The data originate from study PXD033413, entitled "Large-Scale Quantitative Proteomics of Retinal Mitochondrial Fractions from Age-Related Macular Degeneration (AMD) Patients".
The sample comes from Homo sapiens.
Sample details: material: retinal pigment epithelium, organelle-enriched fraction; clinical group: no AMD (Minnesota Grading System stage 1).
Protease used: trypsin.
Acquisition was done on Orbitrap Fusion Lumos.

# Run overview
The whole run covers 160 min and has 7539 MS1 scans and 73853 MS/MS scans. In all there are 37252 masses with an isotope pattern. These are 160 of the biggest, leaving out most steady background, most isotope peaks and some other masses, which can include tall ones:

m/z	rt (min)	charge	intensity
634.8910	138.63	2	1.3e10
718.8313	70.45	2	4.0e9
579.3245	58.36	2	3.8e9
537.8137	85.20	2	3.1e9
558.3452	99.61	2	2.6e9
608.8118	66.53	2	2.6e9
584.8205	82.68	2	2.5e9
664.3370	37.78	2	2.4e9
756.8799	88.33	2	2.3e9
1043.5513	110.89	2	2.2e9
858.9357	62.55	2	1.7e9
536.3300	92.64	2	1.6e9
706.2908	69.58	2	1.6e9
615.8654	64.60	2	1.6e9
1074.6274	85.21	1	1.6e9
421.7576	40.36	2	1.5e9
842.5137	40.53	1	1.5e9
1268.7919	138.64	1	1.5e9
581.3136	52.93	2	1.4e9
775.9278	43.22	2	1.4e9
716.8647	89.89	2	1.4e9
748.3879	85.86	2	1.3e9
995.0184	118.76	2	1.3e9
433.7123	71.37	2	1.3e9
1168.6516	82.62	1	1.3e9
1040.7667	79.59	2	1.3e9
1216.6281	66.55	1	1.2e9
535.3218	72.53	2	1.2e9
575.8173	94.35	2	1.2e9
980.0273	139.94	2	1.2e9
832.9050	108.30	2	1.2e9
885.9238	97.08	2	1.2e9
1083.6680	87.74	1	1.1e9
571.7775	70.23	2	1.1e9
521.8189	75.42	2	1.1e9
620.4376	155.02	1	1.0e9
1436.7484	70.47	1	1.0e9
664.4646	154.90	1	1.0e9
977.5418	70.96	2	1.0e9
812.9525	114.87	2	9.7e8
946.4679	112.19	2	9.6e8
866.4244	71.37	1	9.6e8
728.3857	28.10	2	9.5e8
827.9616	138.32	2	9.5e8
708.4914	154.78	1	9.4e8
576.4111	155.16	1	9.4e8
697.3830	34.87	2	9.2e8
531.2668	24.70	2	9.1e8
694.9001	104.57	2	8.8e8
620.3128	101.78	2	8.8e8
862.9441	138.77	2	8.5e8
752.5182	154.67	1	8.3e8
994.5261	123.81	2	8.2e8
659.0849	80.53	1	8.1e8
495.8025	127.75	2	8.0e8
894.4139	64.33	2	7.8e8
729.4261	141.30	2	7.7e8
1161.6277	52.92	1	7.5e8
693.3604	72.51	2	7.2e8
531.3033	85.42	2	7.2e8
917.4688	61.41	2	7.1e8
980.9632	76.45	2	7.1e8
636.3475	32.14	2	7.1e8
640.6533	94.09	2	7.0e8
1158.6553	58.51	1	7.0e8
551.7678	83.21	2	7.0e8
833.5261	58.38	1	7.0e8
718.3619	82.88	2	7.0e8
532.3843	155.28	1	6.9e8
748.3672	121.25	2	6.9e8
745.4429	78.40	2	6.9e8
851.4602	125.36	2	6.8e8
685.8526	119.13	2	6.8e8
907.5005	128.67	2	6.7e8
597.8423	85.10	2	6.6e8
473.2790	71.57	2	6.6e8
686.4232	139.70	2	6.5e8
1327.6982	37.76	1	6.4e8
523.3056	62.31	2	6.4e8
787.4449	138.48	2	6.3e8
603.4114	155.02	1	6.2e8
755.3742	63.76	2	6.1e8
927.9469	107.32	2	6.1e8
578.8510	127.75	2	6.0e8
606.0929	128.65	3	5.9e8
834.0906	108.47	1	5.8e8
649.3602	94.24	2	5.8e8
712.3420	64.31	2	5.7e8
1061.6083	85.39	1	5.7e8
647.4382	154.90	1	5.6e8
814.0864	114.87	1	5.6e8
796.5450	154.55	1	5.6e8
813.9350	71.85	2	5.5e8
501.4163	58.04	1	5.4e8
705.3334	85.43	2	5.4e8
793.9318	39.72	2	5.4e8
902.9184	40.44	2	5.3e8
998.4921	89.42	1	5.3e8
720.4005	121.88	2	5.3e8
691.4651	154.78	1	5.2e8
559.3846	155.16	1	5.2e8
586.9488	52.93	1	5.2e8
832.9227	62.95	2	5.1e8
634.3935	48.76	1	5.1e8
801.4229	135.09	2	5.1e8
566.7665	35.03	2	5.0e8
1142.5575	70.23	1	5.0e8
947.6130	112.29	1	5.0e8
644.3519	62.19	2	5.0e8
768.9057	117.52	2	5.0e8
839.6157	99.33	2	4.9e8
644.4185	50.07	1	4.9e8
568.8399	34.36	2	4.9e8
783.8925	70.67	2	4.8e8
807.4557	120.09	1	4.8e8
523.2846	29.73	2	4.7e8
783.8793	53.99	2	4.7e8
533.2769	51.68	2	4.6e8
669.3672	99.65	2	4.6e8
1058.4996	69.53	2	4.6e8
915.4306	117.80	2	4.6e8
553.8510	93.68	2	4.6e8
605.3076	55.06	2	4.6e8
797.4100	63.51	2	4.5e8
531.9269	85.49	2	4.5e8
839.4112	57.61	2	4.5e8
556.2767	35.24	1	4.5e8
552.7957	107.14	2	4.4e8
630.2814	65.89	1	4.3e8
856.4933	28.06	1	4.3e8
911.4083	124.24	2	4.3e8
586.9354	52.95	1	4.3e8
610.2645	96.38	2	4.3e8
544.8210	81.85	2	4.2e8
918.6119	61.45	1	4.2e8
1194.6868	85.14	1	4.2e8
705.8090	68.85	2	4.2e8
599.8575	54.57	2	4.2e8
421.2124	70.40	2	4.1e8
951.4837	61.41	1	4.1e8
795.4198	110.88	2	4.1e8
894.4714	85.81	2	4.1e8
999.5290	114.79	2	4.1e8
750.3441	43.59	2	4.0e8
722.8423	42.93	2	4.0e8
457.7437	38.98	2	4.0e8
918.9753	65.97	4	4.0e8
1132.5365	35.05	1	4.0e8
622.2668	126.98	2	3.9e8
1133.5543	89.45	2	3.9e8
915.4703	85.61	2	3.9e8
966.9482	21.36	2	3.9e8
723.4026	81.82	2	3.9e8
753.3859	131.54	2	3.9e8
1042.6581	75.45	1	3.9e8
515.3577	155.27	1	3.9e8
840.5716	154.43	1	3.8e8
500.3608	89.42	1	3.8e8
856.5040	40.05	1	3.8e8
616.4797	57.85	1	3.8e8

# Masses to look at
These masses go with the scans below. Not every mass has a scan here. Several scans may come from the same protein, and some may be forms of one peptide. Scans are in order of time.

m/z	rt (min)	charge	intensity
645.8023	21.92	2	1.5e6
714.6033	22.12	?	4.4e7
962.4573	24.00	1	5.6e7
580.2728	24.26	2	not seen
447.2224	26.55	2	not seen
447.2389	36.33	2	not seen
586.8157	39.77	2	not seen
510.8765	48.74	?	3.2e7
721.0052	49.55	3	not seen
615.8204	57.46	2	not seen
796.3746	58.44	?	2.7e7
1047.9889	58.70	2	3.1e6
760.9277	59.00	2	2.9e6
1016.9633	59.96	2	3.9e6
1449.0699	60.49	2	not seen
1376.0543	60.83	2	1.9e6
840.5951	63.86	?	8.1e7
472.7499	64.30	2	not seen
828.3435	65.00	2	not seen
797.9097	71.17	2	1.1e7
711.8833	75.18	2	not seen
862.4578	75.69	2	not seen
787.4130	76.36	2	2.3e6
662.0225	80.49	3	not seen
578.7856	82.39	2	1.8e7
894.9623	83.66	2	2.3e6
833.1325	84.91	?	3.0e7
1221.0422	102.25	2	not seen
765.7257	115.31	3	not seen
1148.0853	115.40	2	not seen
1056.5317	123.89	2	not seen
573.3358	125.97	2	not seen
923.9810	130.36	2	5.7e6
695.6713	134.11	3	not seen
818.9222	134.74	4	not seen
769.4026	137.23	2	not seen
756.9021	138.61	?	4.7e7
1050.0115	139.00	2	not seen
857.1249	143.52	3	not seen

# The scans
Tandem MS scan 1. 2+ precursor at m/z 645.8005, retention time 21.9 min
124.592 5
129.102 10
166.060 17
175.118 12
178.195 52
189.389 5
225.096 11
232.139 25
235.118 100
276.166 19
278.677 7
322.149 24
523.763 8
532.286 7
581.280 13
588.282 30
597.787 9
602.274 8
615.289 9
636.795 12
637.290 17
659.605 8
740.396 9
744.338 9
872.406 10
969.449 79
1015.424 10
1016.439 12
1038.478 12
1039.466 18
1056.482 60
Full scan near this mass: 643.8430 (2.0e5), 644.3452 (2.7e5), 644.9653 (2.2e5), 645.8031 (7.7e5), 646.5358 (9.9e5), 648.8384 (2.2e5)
Match: PHSPQYPHDGR [99%]
Ion assignments:
- 175.118: y1
- 225.096: HS internal
- 232.139: y2
- 235.118: b2
- 322.149: b3
- 581.280: y5
- 636.795: precursor-H2O 2+
- 637.290: precursor-NH3 2+
- 744.338: y6
- 969.449: y8
- 1038.478: y9-H2O
- 1056.482: y9

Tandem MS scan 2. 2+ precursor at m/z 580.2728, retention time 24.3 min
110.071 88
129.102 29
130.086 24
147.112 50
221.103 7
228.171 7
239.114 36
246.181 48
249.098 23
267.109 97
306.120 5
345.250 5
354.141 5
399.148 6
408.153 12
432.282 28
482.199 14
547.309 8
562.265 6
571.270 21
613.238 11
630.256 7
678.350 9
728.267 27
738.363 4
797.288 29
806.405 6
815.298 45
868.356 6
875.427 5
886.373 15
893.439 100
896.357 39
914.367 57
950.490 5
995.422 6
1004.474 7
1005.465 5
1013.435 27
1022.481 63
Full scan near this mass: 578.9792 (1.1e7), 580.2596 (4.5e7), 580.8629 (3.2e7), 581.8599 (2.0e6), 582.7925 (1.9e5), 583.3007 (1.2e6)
Match: HESQMDSVVK [99%]
Ion assignments:
- 110.071: imm H
- 129.102: y1-H2O
- 130.086: y1-NH3
- 147.112: y1
- 228.171: y2-H2O
- 239.114: a2
- 246.181: y2
- 249.098: b2-H2O
- 267.109: b2
- 345.250: y3
- 354.141: b3
- 399.148: b7-H2O 2+
- 408.153: b7 2+
- 432.282: y4
- 482.199: b4
- 547.309: y5
- 571.270: precursor-H2O 2+
- 613.238: b5
- 678.350: y6
- 728.267: b6
- 797.288: b7-H2O
- 806.405: y7
- 815.298: b7
- 875.427: y8-H2O
- 886.373: a8
- 893.439: y8
- 896.357: b8-H2O
- 914.367: b8
- 995.422: b9-H2O
- 1004.474: y9-H2O
- 1013.435: b9
- 1022.481: y9

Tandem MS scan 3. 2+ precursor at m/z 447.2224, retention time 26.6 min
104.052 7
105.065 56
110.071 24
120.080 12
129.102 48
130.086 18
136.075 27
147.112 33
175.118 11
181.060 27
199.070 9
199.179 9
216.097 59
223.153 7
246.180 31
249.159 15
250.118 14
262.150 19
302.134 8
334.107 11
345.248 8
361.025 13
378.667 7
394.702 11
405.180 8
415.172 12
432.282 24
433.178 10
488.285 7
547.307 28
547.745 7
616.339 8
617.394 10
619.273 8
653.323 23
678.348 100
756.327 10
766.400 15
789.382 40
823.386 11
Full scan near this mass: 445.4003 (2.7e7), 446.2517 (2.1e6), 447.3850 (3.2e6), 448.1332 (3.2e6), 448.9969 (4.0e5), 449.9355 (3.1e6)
Against scan 2, this peptide measures about 266.10 Da lighter. The peaks in common include scan 2's y1, y2, y3, y4, y5 and y6. Shifted by that mass: that scan's b4 to 216.097 (b2 here).
Match: SQMDSVVK [99%]
Ion assignments:
- 104.052: imm M
- 129.102: y1-H2O
- 130.086: y1-NH3
- 147.112: y1
- 199.070: b2-NH3
- 216.097: b2
- 246.180: y2
- 302.134: DSV internal
- 334.107: MDS internal
- 345.248: y3
- 394.702: y7-H2O 2+
- 432.282: y4
- 547.307: y5
- 678.348: y6
- 789.382: y7-NH3

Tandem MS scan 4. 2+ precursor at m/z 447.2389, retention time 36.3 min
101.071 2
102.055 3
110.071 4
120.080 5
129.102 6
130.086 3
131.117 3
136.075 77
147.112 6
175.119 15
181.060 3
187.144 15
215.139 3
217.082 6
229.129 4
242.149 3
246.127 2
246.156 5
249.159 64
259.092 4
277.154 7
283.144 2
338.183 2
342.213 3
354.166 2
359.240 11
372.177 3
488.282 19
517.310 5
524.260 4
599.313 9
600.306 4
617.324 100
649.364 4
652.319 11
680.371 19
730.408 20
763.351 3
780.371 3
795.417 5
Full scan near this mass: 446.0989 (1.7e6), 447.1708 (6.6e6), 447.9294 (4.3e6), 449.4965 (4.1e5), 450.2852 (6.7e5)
Match: YIEELAR [99%]
Ion assignments:
- 102.055: imm E
- 136.075: imm Y
- 175.119: y1
- 229.129: y2-NH3
- 246.156: y2
- 249.159: a2
- 259.092: EE internal
- 277.154: b2
- 342.213: y3-NH3
- 354.166: IEE-H2O internal
- 359.240: y3
- 372.177: IEE internal
- 488.282: y4
- 599.313: y5-H2O
- 617.324: y5
- 730.408: y6

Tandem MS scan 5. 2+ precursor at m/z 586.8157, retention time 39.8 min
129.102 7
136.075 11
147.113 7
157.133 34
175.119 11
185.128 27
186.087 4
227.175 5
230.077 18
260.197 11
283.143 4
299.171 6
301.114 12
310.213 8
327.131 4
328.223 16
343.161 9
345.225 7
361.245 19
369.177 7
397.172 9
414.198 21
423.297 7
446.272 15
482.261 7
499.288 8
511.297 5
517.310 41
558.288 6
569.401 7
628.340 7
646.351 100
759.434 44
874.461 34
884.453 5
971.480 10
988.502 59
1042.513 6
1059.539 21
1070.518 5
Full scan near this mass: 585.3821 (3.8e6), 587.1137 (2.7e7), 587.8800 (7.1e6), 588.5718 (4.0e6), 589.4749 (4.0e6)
Match: LANDIEATAVR [99%]
Ion assignments:
- 157.133: a2
- 175.119: y1
- 185.128: b2
- 186.087: AN internal
- 230.077: ND internal
- 299.171: b3
- 301.114: AND internal
- 343.161: NDI internal
- 345.225: y3
- 397.172: b4-NH3
- 414.198: b4
- 446.272: y4
- 517.310: y5
- 628.340: y6-H2O
- 646.351: y6
- 759.434: y7
- 874.461: y8
- 971.480: y9-NH3
- 988.502: y9
- 1042.513: y10-NH3
- 1059.539: y10

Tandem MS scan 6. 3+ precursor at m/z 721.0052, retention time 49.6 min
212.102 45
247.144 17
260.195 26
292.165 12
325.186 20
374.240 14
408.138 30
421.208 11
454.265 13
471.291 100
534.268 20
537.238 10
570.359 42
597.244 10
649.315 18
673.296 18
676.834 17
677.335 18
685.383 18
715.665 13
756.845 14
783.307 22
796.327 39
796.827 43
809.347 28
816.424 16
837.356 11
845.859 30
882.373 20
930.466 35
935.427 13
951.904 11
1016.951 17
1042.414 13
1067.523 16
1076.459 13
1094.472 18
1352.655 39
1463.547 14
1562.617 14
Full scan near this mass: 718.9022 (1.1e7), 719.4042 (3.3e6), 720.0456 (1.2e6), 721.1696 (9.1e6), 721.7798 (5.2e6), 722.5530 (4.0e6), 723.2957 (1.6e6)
Match: KYEDIC[+57.0215]PSTHNMDVPNIK [99%]
Ion assignments:
- 212.102: PN internal
- 260.195: y2
- 292.165: b2
- 325.186: PNI internal
- 374.240: y3
- 408.138: YED internal
- 421.208: b3
- 454.265: y4-NH3
- 471.291: y4
- 534.268: y9 2+
- 537.238: PSTHN internal
- 570.359: y5
- 649.315: b5
- 673.296: b11 2+
- 676.834: y12 2+
- 677.335: y12 2+ 13C
- 685.383: y6
- 756.845: y13 2+
- 796.327: b13 2+
- 796.827: b13 2+ 13C
- 809.347: b6
- 816.424: y7
- 837.356: b14-NH3 2+
- 845.859: b14 2+
- 930.466: y8
- 935.427: y16 2+
- 1016.951: y17 2+
- 1067.523: y9
- 1076.459: b9-H2O
- 1094.472: b9
- 1352.655: y12

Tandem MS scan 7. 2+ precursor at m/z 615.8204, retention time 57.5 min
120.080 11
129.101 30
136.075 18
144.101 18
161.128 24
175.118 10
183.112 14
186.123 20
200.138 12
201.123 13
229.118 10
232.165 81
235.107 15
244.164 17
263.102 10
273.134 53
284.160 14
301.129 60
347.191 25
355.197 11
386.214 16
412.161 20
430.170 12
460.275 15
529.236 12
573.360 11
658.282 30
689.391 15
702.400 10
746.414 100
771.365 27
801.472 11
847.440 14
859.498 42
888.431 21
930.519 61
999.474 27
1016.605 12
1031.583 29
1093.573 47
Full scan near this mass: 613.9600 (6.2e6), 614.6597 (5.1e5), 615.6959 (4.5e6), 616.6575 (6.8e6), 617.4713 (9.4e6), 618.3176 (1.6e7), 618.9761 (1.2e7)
Match: unknown

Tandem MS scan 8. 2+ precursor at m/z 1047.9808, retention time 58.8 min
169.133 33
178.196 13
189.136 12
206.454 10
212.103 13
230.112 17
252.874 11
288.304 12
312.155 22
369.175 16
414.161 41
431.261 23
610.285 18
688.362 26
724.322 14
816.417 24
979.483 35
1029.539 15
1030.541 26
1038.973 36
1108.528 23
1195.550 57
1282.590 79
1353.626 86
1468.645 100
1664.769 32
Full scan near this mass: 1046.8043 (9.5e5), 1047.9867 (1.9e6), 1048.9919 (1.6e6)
Match: QTSGGPVDASSEYQQELER[+14.0157] [80%] or QTSGGPVDASSEYQQELE[+14.0157]R [10%]
Ion assignments for the leading candidate:
- 189.136: y1
- 212.103: b2-H2O
- 230.112: b2
- 312.155: PVD internal
- 369.175: GPVD internal
- 414.161: b5-NH3
- 431.261: y3
- 610.285: b7-NH3
- 688.362: y5
- 724.322: b8-H2O
- 816.417: y6
- 979.483: y7
- 1038.973: precursor-H2O 2+
- 1108.528: y8
- 1195.550: y9
- 1282.590: y10
- 1353.626: y11
- 1468.645: y12
- 1664.769: y14

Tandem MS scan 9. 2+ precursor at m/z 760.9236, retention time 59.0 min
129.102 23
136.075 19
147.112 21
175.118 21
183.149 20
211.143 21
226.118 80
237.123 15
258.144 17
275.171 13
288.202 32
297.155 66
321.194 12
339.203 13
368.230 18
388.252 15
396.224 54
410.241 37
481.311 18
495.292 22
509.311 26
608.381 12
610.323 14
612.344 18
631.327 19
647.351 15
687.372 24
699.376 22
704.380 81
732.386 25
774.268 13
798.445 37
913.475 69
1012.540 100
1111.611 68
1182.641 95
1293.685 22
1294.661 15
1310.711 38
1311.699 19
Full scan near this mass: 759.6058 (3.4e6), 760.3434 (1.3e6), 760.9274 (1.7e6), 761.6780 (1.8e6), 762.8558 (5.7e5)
Match: IPQAVVDVSSHLQK [99%]
Ion assignments:
- 129.102: y1-H2O
- 147.112: y1
- 183.149: a2
- 211.143: b2
- 226.118: PQ internal
- 258.144: y2-NH3
- 275.171: y2
- 297.155: PQA internal
- 321.194: b3-H2O
- 339.203: b3
- 388.252: y3
- 396.224: PQAV internal
- 410.241: b4
- 481.311: a5
- 495.292: PQAVV internal
- 509.311: b5
- 608.381: b6
- 612.344: y5
- 647.351: y12-NH3 2+
- 699.376: y6
- 704.380: y13 2+
- 798.445: y7
- 913.475: y8
- 1012.540: y9
- 1111.611: y10
- 1182.641: y11
- 1293.685: y12-NH3
- 1310.711: y12

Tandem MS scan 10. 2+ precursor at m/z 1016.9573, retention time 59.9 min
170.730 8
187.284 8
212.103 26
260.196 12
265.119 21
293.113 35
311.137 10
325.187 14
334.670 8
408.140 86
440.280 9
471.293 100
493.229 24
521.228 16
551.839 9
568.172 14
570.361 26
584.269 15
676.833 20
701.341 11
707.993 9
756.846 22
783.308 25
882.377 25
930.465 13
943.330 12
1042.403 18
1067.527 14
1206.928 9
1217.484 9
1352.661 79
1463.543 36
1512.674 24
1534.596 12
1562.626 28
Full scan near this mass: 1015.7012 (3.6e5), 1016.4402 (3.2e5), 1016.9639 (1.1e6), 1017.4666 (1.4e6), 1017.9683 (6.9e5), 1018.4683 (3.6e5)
Compared with scan 6, the neutral mass is about 128.09 Da lighter. Recurring here: that scan's y2, y4, y5, y8, y9, y12, y12 2+ and y13 2+. Moved by the same mass: that scan's b3 to 293.113 (b2 here), b5 to 521.228 (b4 here).
Match: YEDIC[+57.0215]PSTHNMDVPNIK [99%]
Ion assignments:
- 212.103: PN internal
- 260.196: y2
- 265.119: a2
- 293.113: b2
- 325.187: PNI internal
- 408.140: b3
- 471.293: y4
- 493.229: a4
- 521.228: b4
- 570.361: y5
- 676.833: y12 2+
- 756.846: y13 2+
- 930.465: y8
- 1067.527: y9
- 1217.484: b10
- 1352.661: y12
- 1463.543: b12
- 1512.674: y13
- 1562.626: b13

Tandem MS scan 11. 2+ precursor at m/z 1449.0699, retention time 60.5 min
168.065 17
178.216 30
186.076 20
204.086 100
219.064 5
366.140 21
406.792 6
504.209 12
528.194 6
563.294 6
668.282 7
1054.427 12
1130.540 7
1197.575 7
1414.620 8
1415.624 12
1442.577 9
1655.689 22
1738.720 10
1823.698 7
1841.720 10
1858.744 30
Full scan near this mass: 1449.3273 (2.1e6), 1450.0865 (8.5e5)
Match: NVC[+57.0215]DIC[+57.0215]TDDLMGSR with an N-glycan of about 1241 Da, composition not settled [90%]
Ion assignments:
- 168.065: oxonium HexNAc-2H2O
- 186.076: oxonium HexNAc-H2O
- 204.086: oxonium HexNAc
- 366.140: oxonium HexHexNAc
- 528.194: oxonium Hex2HexNAc
- 563.294: y5
- 1054.427: y9
- 1442.577: y12
- 1655.689: Y0
- 1858.744: Y1

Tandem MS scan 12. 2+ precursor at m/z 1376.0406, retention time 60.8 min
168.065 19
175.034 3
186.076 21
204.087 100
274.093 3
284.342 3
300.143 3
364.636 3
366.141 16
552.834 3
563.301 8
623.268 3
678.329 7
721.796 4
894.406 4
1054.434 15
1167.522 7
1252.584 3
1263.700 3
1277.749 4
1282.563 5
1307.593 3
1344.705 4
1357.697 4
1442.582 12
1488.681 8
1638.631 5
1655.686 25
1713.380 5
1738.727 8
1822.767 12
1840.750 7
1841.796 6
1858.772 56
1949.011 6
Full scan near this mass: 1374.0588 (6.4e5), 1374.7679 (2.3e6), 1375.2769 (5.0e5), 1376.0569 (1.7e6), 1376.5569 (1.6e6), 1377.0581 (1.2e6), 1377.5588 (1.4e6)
Match: N[+1095.3966]VC[+57.0215]DIC[+57.0215]TDDLMGSR [90%]
Ion assignments:
- 168.065: oxonium HexNAc-2H2O
- 186.076: oxonium HexNAc-H2O
- 204.087: oxonium HexNAc
- 366.141: oxonium HexHexNAc
- 563.301: y5
- 678.329: y6
- 721.796: y12 2+
- 894.406: y8
- 1054.434: y9
- 1167.522: y10
- 1442.582: y12
- 1655.686: Y0
- 1858.772: Y1

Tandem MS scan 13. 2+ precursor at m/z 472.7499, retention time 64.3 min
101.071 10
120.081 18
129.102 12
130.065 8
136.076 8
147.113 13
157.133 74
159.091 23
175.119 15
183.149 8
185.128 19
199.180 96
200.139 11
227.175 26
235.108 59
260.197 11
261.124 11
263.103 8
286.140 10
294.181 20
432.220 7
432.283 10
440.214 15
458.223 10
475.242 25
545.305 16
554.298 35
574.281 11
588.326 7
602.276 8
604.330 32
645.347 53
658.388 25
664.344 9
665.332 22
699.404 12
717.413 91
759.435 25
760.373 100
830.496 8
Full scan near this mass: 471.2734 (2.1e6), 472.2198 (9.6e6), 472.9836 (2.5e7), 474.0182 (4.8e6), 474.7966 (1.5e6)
Match: ALDGLWNR [99%]
Ion assignments:
- 157.133: a2
- 159.091: imm W
- 175.119: y1
- 185.128: b2
- 286.140: LDG internal
- 475.242: y3
- 588.326: y4
- 645.347: y5
- 760.373: y6

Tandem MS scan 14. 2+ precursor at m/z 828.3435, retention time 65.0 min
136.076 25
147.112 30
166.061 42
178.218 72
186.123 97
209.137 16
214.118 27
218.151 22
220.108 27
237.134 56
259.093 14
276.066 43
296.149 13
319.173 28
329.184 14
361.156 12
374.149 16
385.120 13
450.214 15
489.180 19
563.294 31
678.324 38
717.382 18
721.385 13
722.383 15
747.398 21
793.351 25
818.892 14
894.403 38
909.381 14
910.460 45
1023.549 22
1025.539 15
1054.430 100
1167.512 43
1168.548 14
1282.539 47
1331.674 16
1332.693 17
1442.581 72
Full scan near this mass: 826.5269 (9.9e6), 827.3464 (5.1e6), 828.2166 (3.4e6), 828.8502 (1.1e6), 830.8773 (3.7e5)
Match: NVC[+57.0215]DIC[+57.0215]TDDLMGSR [99%]
Ion assignments:
- 186.123: a2
- 214.118: b2
- 276.066: C[+57.0215]D internal
- 319.173: y3
- 374.149: b3
- 450.214: y4
- 489.180: b4
- 563.294: y5
- 678.324: y6
- 793.351: y7
- 894.403: y8
- 1054.430: y9
- 1167.512: y10
- 1282.539: y11
- 1442.581: y12

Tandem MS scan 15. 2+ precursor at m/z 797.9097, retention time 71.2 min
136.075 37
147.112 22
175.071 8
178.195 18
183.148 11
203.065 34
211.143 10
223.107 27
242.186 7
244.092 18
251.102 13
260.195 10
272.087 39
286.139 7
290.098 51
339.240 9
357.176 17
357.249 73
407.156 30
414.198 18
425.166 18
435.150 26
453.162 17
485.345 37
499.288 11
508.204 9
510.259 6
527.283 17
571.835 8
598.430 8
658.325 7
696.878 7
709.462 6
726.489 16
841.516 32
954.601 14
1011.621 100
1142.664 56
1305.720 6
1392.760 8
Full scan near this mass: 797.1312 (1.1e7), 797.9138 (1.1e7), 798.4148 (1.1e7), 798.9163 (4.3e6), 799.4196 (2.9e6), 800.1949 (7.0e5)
Match: SDSYMGLDQIKPLK [99%]
Ion assignments:
- 136.075: imm Y
- 147.112: y1
- 175.071: a2
- 183.148: PL-CO internal
- 203.065: b2
- 211.143: PL internal
- 223.107: SY-CO internal
- 242.186: y2-H2O
- 244.092: DQ internal
- 251.102: SY internal
- 260.195: y2
- 272.087: b3-H2O
- 286.139: GLD internal
- 290.098: b3
- 339.240: y3-H2O
- 357.176: LDQ internal
- 357.249: y3
- 414.198: GLDQ internal
- 425.166: a4
- 435.150: b4-H2O
- 453.162: b4
- 485.345: y4
- 571.835: y10 2+
- 598.430: y5
- 696.878: y12 2+
- 709.462: y6-NH3
- 726.489: y6
- 841.516: y7
- 954.601: y8
- 1011.621: y9
- 1142.664: y10
- 1305.720: y11
- 1392.760: y12

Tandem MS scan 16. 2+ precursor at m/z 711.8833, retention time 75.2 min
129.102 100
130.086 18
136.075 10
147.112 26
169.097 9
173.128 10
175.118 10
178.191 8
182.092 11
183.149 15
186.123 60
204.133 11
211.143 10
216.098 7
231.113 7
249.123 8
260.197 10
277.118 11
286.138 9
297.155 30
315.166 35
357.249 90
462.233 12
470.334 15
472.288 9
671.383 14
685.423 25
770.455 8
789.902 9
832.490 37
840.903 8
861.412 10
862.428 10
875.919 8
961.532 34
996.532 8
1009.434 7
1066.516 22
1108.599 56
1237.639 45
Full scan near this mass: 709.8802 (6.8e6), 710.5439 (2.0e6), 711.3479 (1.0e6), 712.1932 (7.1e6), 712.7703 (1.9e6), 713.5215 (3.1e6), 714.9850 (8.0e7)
Match: GKEFEFSQLPLK [99%]
Ion assignments:
- 129.102: y1-H2O
- 130.086: y1-NH3
- 147.112: y1
- 169.097: b2-NH3
- 183.149: LP-CO internal
- 186.123: b2
- 211.143: LP internal
- 216.098: SQ internal
- 249.123: EF-CO internal
- 260.197: y2
- 277.118: EF internal
- 297.155: b3-H2O
- 315.166: b3
- 357.249: y3
- 462.233: b4
- 470.334: y4
- 685.423: y6
- 832.490: y7
- 961.532: y8
- 1066.516: b9
- 1108.599: y9
- 1237.639: y10

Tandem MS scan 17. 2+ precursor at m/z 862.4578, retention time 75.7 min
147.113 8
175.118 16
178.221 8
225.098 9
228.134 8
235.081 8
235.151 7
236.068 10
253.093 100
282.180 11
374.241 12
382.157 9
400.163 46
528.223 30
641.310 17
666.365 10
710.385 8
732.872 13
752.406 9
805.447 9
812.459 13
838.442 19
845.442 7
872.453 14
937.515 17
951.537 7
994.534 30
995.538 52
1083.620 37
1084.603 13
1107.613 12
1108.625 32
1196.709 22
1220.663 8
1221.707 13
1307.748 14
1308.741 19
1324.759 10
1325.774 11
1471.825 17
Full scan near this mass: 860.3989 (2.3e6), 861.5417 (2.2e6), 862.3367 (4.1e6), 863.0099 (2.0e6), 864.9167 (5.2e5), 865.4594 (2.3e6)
Match: DHFQLGTLSHTLNIK [99%]
Ion assignments:
- 147.113: y1
- 225.098: a2
- 228.134: LN internal
- 235.081: b2-H2O
- 253.093: b2
- 374.241: y3
- 382.157: b3-H2O
- 400.163: b3
- 528.223: b4
- 641.310: b5
- 732.872: b13 2+
- 812.459: y7
- 1083.620: y10
- 1196.709: y11
- 1307.748: y12-NH3
- 1308.741: y12-NH3 13C
- 1324.759: y12
- 1471.825: y13

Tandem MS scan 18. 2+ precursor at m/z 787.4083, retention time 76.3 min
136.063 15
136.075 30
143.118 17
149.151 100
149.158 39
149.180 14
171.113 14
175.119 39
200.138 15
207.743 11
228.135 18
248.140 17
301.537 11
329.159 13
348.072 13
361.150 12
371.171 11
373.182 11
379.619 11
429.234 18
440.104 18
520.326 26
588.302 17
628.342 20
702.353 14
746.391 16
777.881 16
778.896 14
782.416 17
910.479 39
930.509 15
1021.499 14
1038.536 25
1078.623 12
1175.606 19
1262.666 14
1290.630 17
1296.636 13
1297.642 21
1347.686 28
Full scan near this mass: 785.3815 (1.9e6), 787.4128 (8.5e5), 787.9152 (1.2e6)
Match: AVLDHQQFDFVVR [99%]
Ion assignments:
- 143.118: a2
- 171.113: b2
- 175.119: y1
- 520.326: y4
- 588.302: y9 2+
- 702.353: y11 2+
- 778.896: precursor-NH3 2+
- 782.416: y6
- 910.479: y7
- 1021.499: y8-NH3
- 1038.536: y8
- 1175.606: y9
- 1290.630: y10

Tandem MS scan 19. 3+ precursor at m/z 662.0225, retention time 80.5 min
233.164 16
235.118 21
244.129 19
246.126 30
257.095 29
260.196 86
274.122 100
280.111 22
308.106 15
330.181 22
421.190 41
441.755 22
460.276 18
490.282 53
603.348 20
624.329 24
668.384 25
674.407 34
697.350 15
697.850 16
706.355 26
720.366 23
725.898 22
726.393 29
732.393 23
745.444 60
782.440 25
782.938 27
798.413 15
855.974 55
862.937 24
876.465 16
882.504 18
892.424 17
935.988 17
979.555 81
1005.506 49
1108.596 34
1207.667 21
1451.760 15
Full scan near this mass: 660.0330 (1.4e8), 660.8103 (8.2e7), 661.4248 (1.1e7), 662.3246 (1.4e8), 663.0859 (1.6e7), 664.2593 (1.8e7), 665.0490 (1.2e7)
Match: LC[+57.0215]FLDKVEPHATIAEIK [99%]
Ion assignments:
- 235.118: PH internal
- 244.129: DK internal
- 246.126: a2
- 260.196: y2
- 274.122: b2
- 280.111: C[+57.0215]F-CO internal
- 308.106: C[+57.0215]F internal
- 421.190: b3
- 441.755: y8 2+
- 460.276: y4
- 490.282: y9 2+
- 624.329: y16 3+
- 668.384: y12 2+
- 674.407: y6
- 697.350: b12-H2O 2+
- 697.850: b12-H2O 2+ 13C
- 706.355: b12 2+
- 725.898: y13 2+
- 745.444: y7
- 782.440: y14 2+
- 782.938: y14 2+ 13C
- 798.413: b14 2+
- 855.974: y15 2+
- 862.937: b15 2+
- 876.465: b7
- 882.504: y8
- 935.988: y16 2+
- 979.555: y9
- 1005.506: b8
- 1108.596: y10
- 1207.667: y11

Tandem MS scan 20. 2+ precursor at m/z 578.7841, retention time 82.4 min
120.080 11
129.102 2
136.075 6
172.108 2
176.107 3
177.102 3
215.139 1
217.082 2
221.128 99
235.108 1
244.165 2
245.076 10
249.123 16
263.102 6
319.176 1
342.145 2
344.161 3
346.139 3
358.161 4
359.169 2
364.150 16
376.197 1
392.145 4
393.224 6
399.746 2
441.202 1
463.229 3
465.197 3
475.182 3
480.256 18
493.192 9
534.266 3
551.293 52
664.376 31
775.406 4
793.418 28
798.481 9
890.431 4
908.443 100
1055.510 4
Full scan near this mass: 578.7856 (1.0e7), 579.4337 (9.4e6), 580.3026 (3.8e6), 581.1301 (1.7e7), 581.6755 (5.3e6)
Match: TFDEIASGFR[+14.0157] [90%]
Ion assignments:
- 120.080: imm F
- 172.108: y1-NH3
- 217.082: DE-CO internal
- 221.128: a2
- 235.108: FD-CO internal
- 245.076: DE internal
- 249.123: b2
- 263.102: FD internal
- 319.176: y2-NH3
- 346.139: b3-H2O
- 358.161: DEI internal
- 364.150: b3
- 376.197: y3-NH3
- 392.145: FDE internal
- 393.224: y3
- 463.229: y4-NH3
- 465.197: a4
- 475.182: b4-H2O
- 480.256: y4
- 493.192: b4
- 534.266: y5-NH3
- 551.293: y5
- 664.376: y6
- 775.406: y7-H2O
- 793.418: y7
- 890.431: y8-H2O
- 908.443: y8
- 1055.510: y9

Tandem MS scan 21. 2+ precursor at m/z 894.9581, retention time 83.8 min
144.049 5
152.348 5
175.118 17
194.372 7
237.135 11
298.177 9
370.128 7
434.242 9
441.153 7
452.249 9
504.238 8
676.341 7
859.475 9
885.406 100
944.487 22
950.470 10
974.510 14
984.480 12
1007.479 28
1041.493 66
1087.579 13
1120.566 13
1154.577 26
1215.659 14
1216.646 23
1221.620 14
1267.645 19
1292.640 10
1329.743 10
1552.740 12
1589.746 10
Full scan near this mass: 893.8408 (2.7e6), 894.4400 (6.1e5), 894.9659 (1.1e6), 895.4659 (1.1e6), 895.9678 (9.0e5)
Match: LSSAYLLGVPGSEQPDR [90%]
Ion assignments:
- 175.118: y1
- 504.238: b5-H2O
- 885.406: y8
- 984.480: y9
- 1041.493: y10
- 1154.577: y11
- 1267.645: y12

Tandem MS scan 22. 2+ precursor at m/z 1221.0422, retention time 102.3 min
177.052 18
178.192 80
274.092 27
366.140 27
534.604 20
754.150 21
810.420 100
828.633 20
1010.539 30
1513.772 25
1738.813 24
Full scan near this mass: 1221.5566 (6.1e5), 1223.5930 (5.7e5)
Match: WDC[+57.0215]QLFDSYSESLPANQQPR [60%]
Ion assignments:
- 810.420: y7
- 1010.539: y9
- 1738.813: y15

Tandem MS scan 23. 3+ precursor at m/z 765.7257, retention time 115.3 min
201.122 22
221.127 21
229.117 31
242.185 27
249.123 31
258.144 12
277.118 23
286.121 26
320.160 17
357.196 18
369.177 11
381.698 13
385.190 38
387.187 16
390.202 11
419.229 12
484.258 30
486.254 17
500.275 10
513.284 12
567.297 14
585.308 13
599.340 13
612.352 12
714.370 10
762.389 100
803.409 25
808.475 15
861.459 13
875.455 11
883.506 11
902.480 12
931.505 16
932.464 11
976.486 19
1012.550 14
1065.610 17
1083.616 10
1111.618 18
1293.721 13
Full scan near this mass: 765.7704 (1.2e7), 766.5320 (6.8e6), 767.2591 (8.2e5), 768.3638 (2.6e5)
Match: FELLEKDPYALDVPNTAFGR [90%]
Ion assignments:
- 249.123: a2
- 277.118: b2
- 320.160: TAF internal
- 381.698: y7 2+
- 390.202: b3
- 486.254: LEKD internal
- 762.389: y7
- 861.459: y8
- 875.455: b7
- 976.486: y9

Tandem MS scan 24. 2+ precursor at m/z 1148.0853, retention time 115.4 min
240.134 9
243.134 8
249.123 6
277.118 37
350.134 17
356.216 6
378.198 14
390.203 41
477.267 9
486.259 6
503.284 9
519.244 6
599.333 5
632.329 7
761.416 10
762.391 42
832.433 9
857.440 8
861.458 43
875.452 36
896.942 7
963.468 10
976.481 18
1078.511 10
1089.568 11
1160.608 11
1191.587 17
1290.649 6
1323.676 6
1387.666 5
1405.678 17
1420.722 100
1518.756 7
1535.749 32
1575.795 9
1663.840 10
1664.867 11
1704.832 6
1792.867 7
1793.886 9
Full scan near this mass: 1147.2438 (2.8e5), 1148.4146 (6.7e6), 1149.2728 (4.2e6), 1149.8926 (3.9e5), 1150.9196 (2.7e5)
The same neutral mass as scan 23, in a different charge state and at about the same time. Shared peaks include that scan's b2, b3, b7, y7, y8 and y9.
Match: FELLEKDPYALDVPNTAFGR [99%]
Ion assignments:
- 243.134: EL internal
- 249.123: a2
- 277.118: b2
- 356.216: ELL internal
- 390.203: b3
- 486.259: LEKD internal
- 503.284: b4
- 632.329: b5
- 762.391: y7
- 832.433: y15 2+
- 857.440: b7-H2O
- 861.458: y8
- 875.452: b7
- 896.942: y16 2+
- 976.481: y9
- 1089.568: y10
- 1160.608: y11
- 1323.676: y12
- 1420.722: y13
- 1535.749: y14
- 1663.840: y15
- 1792.867: y16
- 1793.886: y16 13C
Likely interfering peptide: YGELEEGIDVLDSDGNLVGSSK/2 at m/z 1148.54, with b3 350.134, y4 378.198, y5 477.267, y8 761.416, y10 963.468, y12 1191.587, y13 1290.649, y14 1405.678, y15 1518.756, y16 1575.795, y17 1704.832

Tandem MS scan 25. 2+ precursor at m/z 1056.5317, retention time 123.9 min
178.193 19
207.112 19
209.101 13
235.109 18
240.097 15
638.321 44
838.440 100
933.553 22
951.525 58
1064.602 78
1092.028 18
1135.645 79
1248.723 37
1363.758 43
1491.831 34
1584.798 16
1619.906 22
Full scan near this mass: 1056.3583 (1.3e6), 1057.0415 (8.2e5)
Match: YAEEQQDLALLSISTFQR [99%]
Ion assignments:
- 207.112: a2
- 235.109: b2
- 638.321: y5
- 838.440: y7
- 951.525: y8
- 1064.602: y9
- 1135.645: y10
- 1248.723: y11
- 1363.758: y12
- 1491.831: y13
- 1619.906: y14

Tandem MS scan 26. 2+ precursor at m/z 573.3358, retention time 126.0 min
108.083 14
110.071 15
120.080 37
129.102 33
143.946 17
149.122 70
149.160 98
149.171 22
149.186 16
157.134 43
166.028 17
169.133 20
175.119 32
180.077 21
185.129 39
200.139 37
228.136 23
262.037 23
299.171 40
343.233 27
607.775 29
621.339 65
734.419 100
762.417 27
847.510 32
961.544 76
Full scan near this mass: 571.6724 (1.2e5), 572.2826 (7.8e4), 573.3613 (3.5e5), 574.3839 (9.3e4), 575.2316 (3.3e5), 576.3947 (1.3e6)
Match: AINLLFDIAR [99%]
Ion assignments:
- 120.080: imm F
- 157.134: a2
- 175.119: y1
- 185.129: b2
- 200.139: IN-CO internal
- 228.136: IN internal
- 299.171: b3
- 621.339: y5
- 734.419: y6
- 847.510: y7
- 961.544: y8

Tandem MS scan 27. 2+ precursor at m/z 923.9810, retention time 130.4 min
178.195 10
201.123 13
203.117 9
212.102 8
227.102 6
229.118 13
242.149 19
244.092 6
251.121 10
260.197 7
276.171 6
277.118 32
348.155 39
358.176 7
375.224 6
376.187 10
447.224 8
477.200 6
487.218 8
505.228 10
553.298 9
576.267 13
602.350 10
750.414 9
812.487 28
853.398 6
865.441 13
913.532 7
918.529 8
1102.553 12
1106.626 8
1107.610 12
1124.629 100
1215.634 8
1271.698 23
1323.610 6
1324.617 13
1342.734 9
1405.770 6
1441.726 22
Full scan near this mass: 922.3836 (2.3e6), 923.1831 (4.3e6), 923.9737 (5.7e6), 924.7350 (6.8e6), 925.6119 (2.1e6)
Match: EVFEAFPNTPINIDIK [99%]
Ion assignments:
- 201.123: a2
- 212.102: PN internal
- 229.118: b2
- 260.197: y2
- 277.118: FE internal
- 348.155: FEA internal
- 358.176: b3-H2O
- 375.224: y3
- 376.187: b3
- 447.224: VFEA internal
- 487.218: b4-H2O
- 505.228: b4
- 553.298: PINID internal
- 576.267: b5
- 602.350: y5
- 812.487: y7
- 913.532: y8
- 1106.626: y10-H2O
- 1107.610: y10-NH3
- 1124.629: y10
- 1271.698: y11
- 1342.734: y12

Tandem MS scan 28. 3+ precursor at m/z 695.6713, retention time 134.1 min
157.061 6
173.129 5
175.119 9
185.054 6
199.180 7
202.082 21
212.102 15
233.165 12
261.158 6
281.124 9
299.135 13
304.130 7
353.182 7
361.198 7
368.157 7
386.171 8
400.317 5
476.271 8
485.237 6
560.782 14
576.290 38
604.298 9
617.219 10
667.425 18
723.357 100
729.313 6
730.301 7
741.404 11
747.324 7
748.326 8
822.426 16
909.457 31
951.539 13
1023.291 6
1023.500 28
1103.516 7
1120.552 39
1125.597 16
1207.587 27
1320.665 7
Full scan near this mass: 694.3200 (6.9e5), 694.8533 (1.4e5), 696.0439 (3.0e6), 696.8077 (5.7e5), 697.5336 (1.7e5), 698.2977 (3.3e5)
Match: SNFDSTLISPNSVFSQWR [99%]
Ion assignments:
- 175.119: y1
- 185.054: b2-NH3
- 202.082: b2
- 212.102: PN internal
- 281.124: SPN-H2O internal
- 299.135: SPN internal
- 361.198: y2
- 560.782: y9 2+
- 576.290: y4
- 604.298: y10 2+
- 723.357: y5
- 747.324: b7-H2O
- 822.426: y6
- 909.457: y7
- 1023.500: y8
- 1103.516: y9-NH3
- 1120.552: y9
- 1207.587: y10
- 1320.665: y11

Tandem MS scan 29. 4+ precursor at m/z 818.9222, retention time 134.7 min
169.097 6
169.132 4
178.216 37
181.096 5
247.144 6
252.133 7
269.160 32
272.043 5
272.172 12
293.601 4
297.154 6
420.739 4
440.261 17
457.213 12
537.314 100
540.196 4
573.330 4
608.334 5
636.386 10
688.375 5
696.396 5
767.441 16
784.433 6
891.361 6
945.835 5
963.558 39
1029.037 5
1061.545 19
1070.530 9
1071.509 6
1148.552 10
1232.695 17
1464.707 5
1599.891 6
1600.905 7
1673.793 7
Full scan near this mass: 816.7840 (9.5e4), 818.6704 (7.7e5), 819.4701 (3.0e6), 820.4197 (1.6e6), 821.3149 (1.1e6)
Match: KPAAGLSAAPVPTAPAAGAPLMDFGN[+0.9840]DFVPPAPR [40%]
Ion assignments:
- 169.097: PA internal
- 247.144: FV internal
- 269.160: y5 2+
- 272.172: y2
- 297.154: PAAG internal
- 440.261: y4
- 457.213: PLMD internal
- 537.314: y5
- 608.334: b7-NH3
- 636.386: y6
- 696.396: b8
- 767.441: b9
- 963.558: b11
- 1070.530: y10
- 1232.695: b14
- 1599.891: b19
- 1600.905: b19 13C
- 1673.793: y15

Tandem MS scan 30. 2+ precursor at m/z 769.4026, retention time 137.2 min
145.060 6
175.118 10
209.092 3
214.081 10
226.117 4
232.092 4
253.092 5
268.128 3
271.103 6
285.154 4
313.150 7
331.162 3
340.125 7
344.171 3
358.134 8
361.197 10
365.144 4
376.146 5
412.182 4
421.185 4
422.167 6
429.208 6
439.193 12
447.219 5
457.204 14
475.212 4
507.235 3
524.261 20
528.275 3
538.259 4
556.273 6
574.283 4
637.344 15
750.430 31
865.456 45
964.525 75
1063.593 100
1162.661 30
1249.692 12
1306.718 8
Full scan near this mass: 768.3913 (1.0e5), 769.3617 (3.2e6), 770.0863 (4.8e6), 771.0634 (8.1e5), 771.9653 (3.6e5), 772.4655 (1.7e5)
Match: GSSGSVVVDLLYWR [99%]
Ion assignments:
- 145.060: b2
- 175.118: y1
- 214.081: b3-H2O
- 232.092: b3
- 271.103: b4-H2O
- 331.162: SGSV internal
- 344.171: y2-NH3
- 358.134: b5-H2O
- 361.197: y2
- 376.146: b5
- 447.219: a6
- 457.204: b6-H2O
- 475.212: b6
- 507.235: y3-NH3
- 524.261: y3
- 556.273: b7-H2O
- 574.283: b7
- 637.344: y4
- 750.430: y5
- 865.456: y6
- 964.525: y7
- 1063.593: y8
- 1162.661: y9
- 1249.692: y10
- 1306.718: y11

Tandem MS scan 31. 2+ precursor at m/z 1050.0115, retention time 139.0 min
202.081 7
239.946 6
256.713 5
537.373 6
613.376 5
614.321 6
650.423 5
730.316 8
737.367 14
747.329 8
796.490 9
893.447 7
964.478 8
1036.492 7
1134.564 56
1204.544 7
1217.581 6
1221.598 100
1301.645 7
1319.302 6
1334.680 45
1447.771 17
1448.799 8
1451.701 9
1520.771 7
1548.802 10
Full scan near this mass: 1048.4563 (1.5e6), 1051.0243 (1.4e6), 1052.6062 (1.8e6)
Match: SNFDSTLISPNSVFSQWR[+14.0157] [35%]
Ion assignments:
- 202.081: b2
- 737.367: y5
- 747.329: b7-H2O
- 1134.564: y9
- 1221.598: y10
- 1334.680: y11
- 1447.771: y12
- 1548.802: y13

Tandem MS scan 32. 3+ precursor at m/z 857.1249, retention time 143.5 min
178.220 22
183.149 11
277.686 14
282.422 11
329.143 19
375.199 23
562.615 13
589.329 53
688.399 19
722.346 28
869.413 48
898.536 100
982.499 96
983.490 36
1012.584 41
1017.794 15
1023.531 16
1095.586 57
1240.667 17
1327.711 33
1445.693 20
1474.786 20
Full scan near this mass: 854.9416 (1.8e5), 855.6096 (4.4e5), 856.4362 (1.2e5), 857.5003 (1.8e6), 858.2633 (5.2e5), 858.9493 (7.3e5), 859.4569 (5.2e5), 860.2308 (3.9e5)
Match: ESHPATVFILFSDLNPLVTLGGNK [90%]
Ion assignments:
- 375.199: y4
- 589.329: y6
- 688.399: y7
- 722.346: b7
- 869.413: b8
- 898.536: y9
- 982.499: b9
- 1012.584: y10
- 1095.586: b10
- 1327.711: y13
- 1474.786: y14

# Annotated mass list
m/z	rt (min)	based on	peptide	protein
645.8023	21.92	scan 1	PHSPQYPHDGR	TYRP1
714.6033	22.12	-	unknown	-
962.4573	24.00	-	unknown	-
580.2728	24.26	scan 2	HESQMDSVVK	REEP5
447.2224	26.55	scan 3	SQMDSVVK	REEP5
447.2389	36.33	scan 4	YIEELAR	MFAP3L (or a close relative)
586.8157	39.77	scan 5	LANDIEATAVR	H6PD
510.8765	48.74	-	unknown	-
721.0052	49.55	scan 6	KYEDIC[+57.0215]PSTHNMDVPNIK	EIF5A (or a close relative)
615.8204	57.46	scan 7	unknown	-
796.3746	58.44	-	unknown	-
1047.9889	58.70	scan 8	QTSGGPVDASSEYQQELER[+14.0157] (site uncertain)	ATP5PF
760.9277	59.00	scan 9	IPQAVVDVSSHLQK	LRRC8C
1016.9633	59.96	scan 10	YEDIC[+57.0215]PSTHNMDVPNIK	EIF5A (or a close relative)
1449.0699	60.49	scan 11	NVC[+57.0215]DIC[+57.0215]TDDLMGSR carrying about 1241 Da of N-glycan of unsettled composition	TYRP1
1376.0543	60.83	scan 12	N[+1095.3966]VC[+57.0215]DIC[+57.0215]TDDLMGSR	TYRP1
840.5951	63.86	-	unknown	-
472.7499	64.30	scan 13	ALDGLWNR	H6PD
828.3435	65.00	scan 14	NVC[+57.0215]DIC[+57.0215]TDDLMGSR	TYRP1
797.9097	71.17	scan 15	SDSYMGLDQIKPLK	SEC63
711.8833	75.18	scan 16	GKEFEFSQLPLK	SRPRB
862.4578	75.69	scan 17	DHFQLGTLSHTLNIK	AP3B1
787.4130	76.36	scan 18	AVLDHQQFDFVVR	SBF1
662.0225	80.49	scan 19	LC[+57.0215]FLDKVEPHATIAEIK	TECR
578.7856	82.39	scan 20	TFDEIASGFR[+14.0157]	SLC2A1
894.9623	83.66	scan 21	LSSAYLLGVPGSEQPDR	ARAP1
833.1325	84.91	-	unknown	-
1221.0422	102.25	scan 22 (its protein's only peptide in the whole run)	WDC[+57.0215]QLFDSYSESLPANQQPR (uncertain)	REPS2, if the peptide is right (rests on one peptide)
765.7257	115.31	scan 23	FELLEKDPYALDVPNTAFGR	MIA2
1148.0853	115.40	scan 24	FELLEKDPYALDVPNTAFGR	MIA2
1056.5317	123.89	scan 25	YAEEQQDLALLSISTFQR	AP3B1 (or a close relative)
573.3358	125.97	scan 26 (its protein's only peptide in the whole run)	AINLLFDIAR	ZER1 (rests on one peptide)
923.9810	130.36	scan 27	EVFEAFPNTPINIDIK	GDPD1
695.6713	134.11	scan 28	SNFDSTLISPNSVFSQWR	TYRP1
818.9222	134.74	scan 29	KPAAGLSAAPVPTAPAAGAPLMDFGN[+0.9840]DFVPPAPR (only a guess)	RTN4, if the peptide is right
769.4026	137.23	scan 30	GSSGSVVVDLLYWR	a variant or close relative of RTN4
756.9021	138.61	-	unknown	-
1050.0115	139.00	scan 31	SNFDSTLISPNSVFSQWR[+14.0157] (only a guess)	TYRP1, if the peptide is right
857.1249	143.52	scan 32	ESHPATVFILFSDLNPLVTLGGNK	NUDT12

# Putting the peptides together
- Scans 1, 11, 12, 14 and 28: 3 peptides of 5,6-dihydroxyindole-2-carboxylic acid oxidase (TYRP1, P17643). These scans cover residues 74-84 and 256-287 of its 537 residues. Scan 31 may belong here too.
- Scans 2 and 3: 2 peptides of Receptor expression-enhancing protein 5 (REEP5, Q00765). These scans cover residues 148-157 of its 189 residues.
- Scans 5 and 13: 2 peptides of GDH/6PGL endoplasmic bifunctional protein (H6PD, O95479). These scans cover residues 224-231 and 567-577 of its 791 residues.
- Scans 6 and 10: 2 peptides of Eukaryotic translation initiation factor 5A-1 (EIF5A, P63241). These scans cover residues 68-85 of its 154 residues. Each could also come from a close relative.
- Scans 17 and 25: 2 peptides of AP-3 complex subunit beta-1 (AP3B1, O00203). These scans cover residues 105-122 and 615-629 of its 1094 residues. 1 of the peptides could also come from a close relative.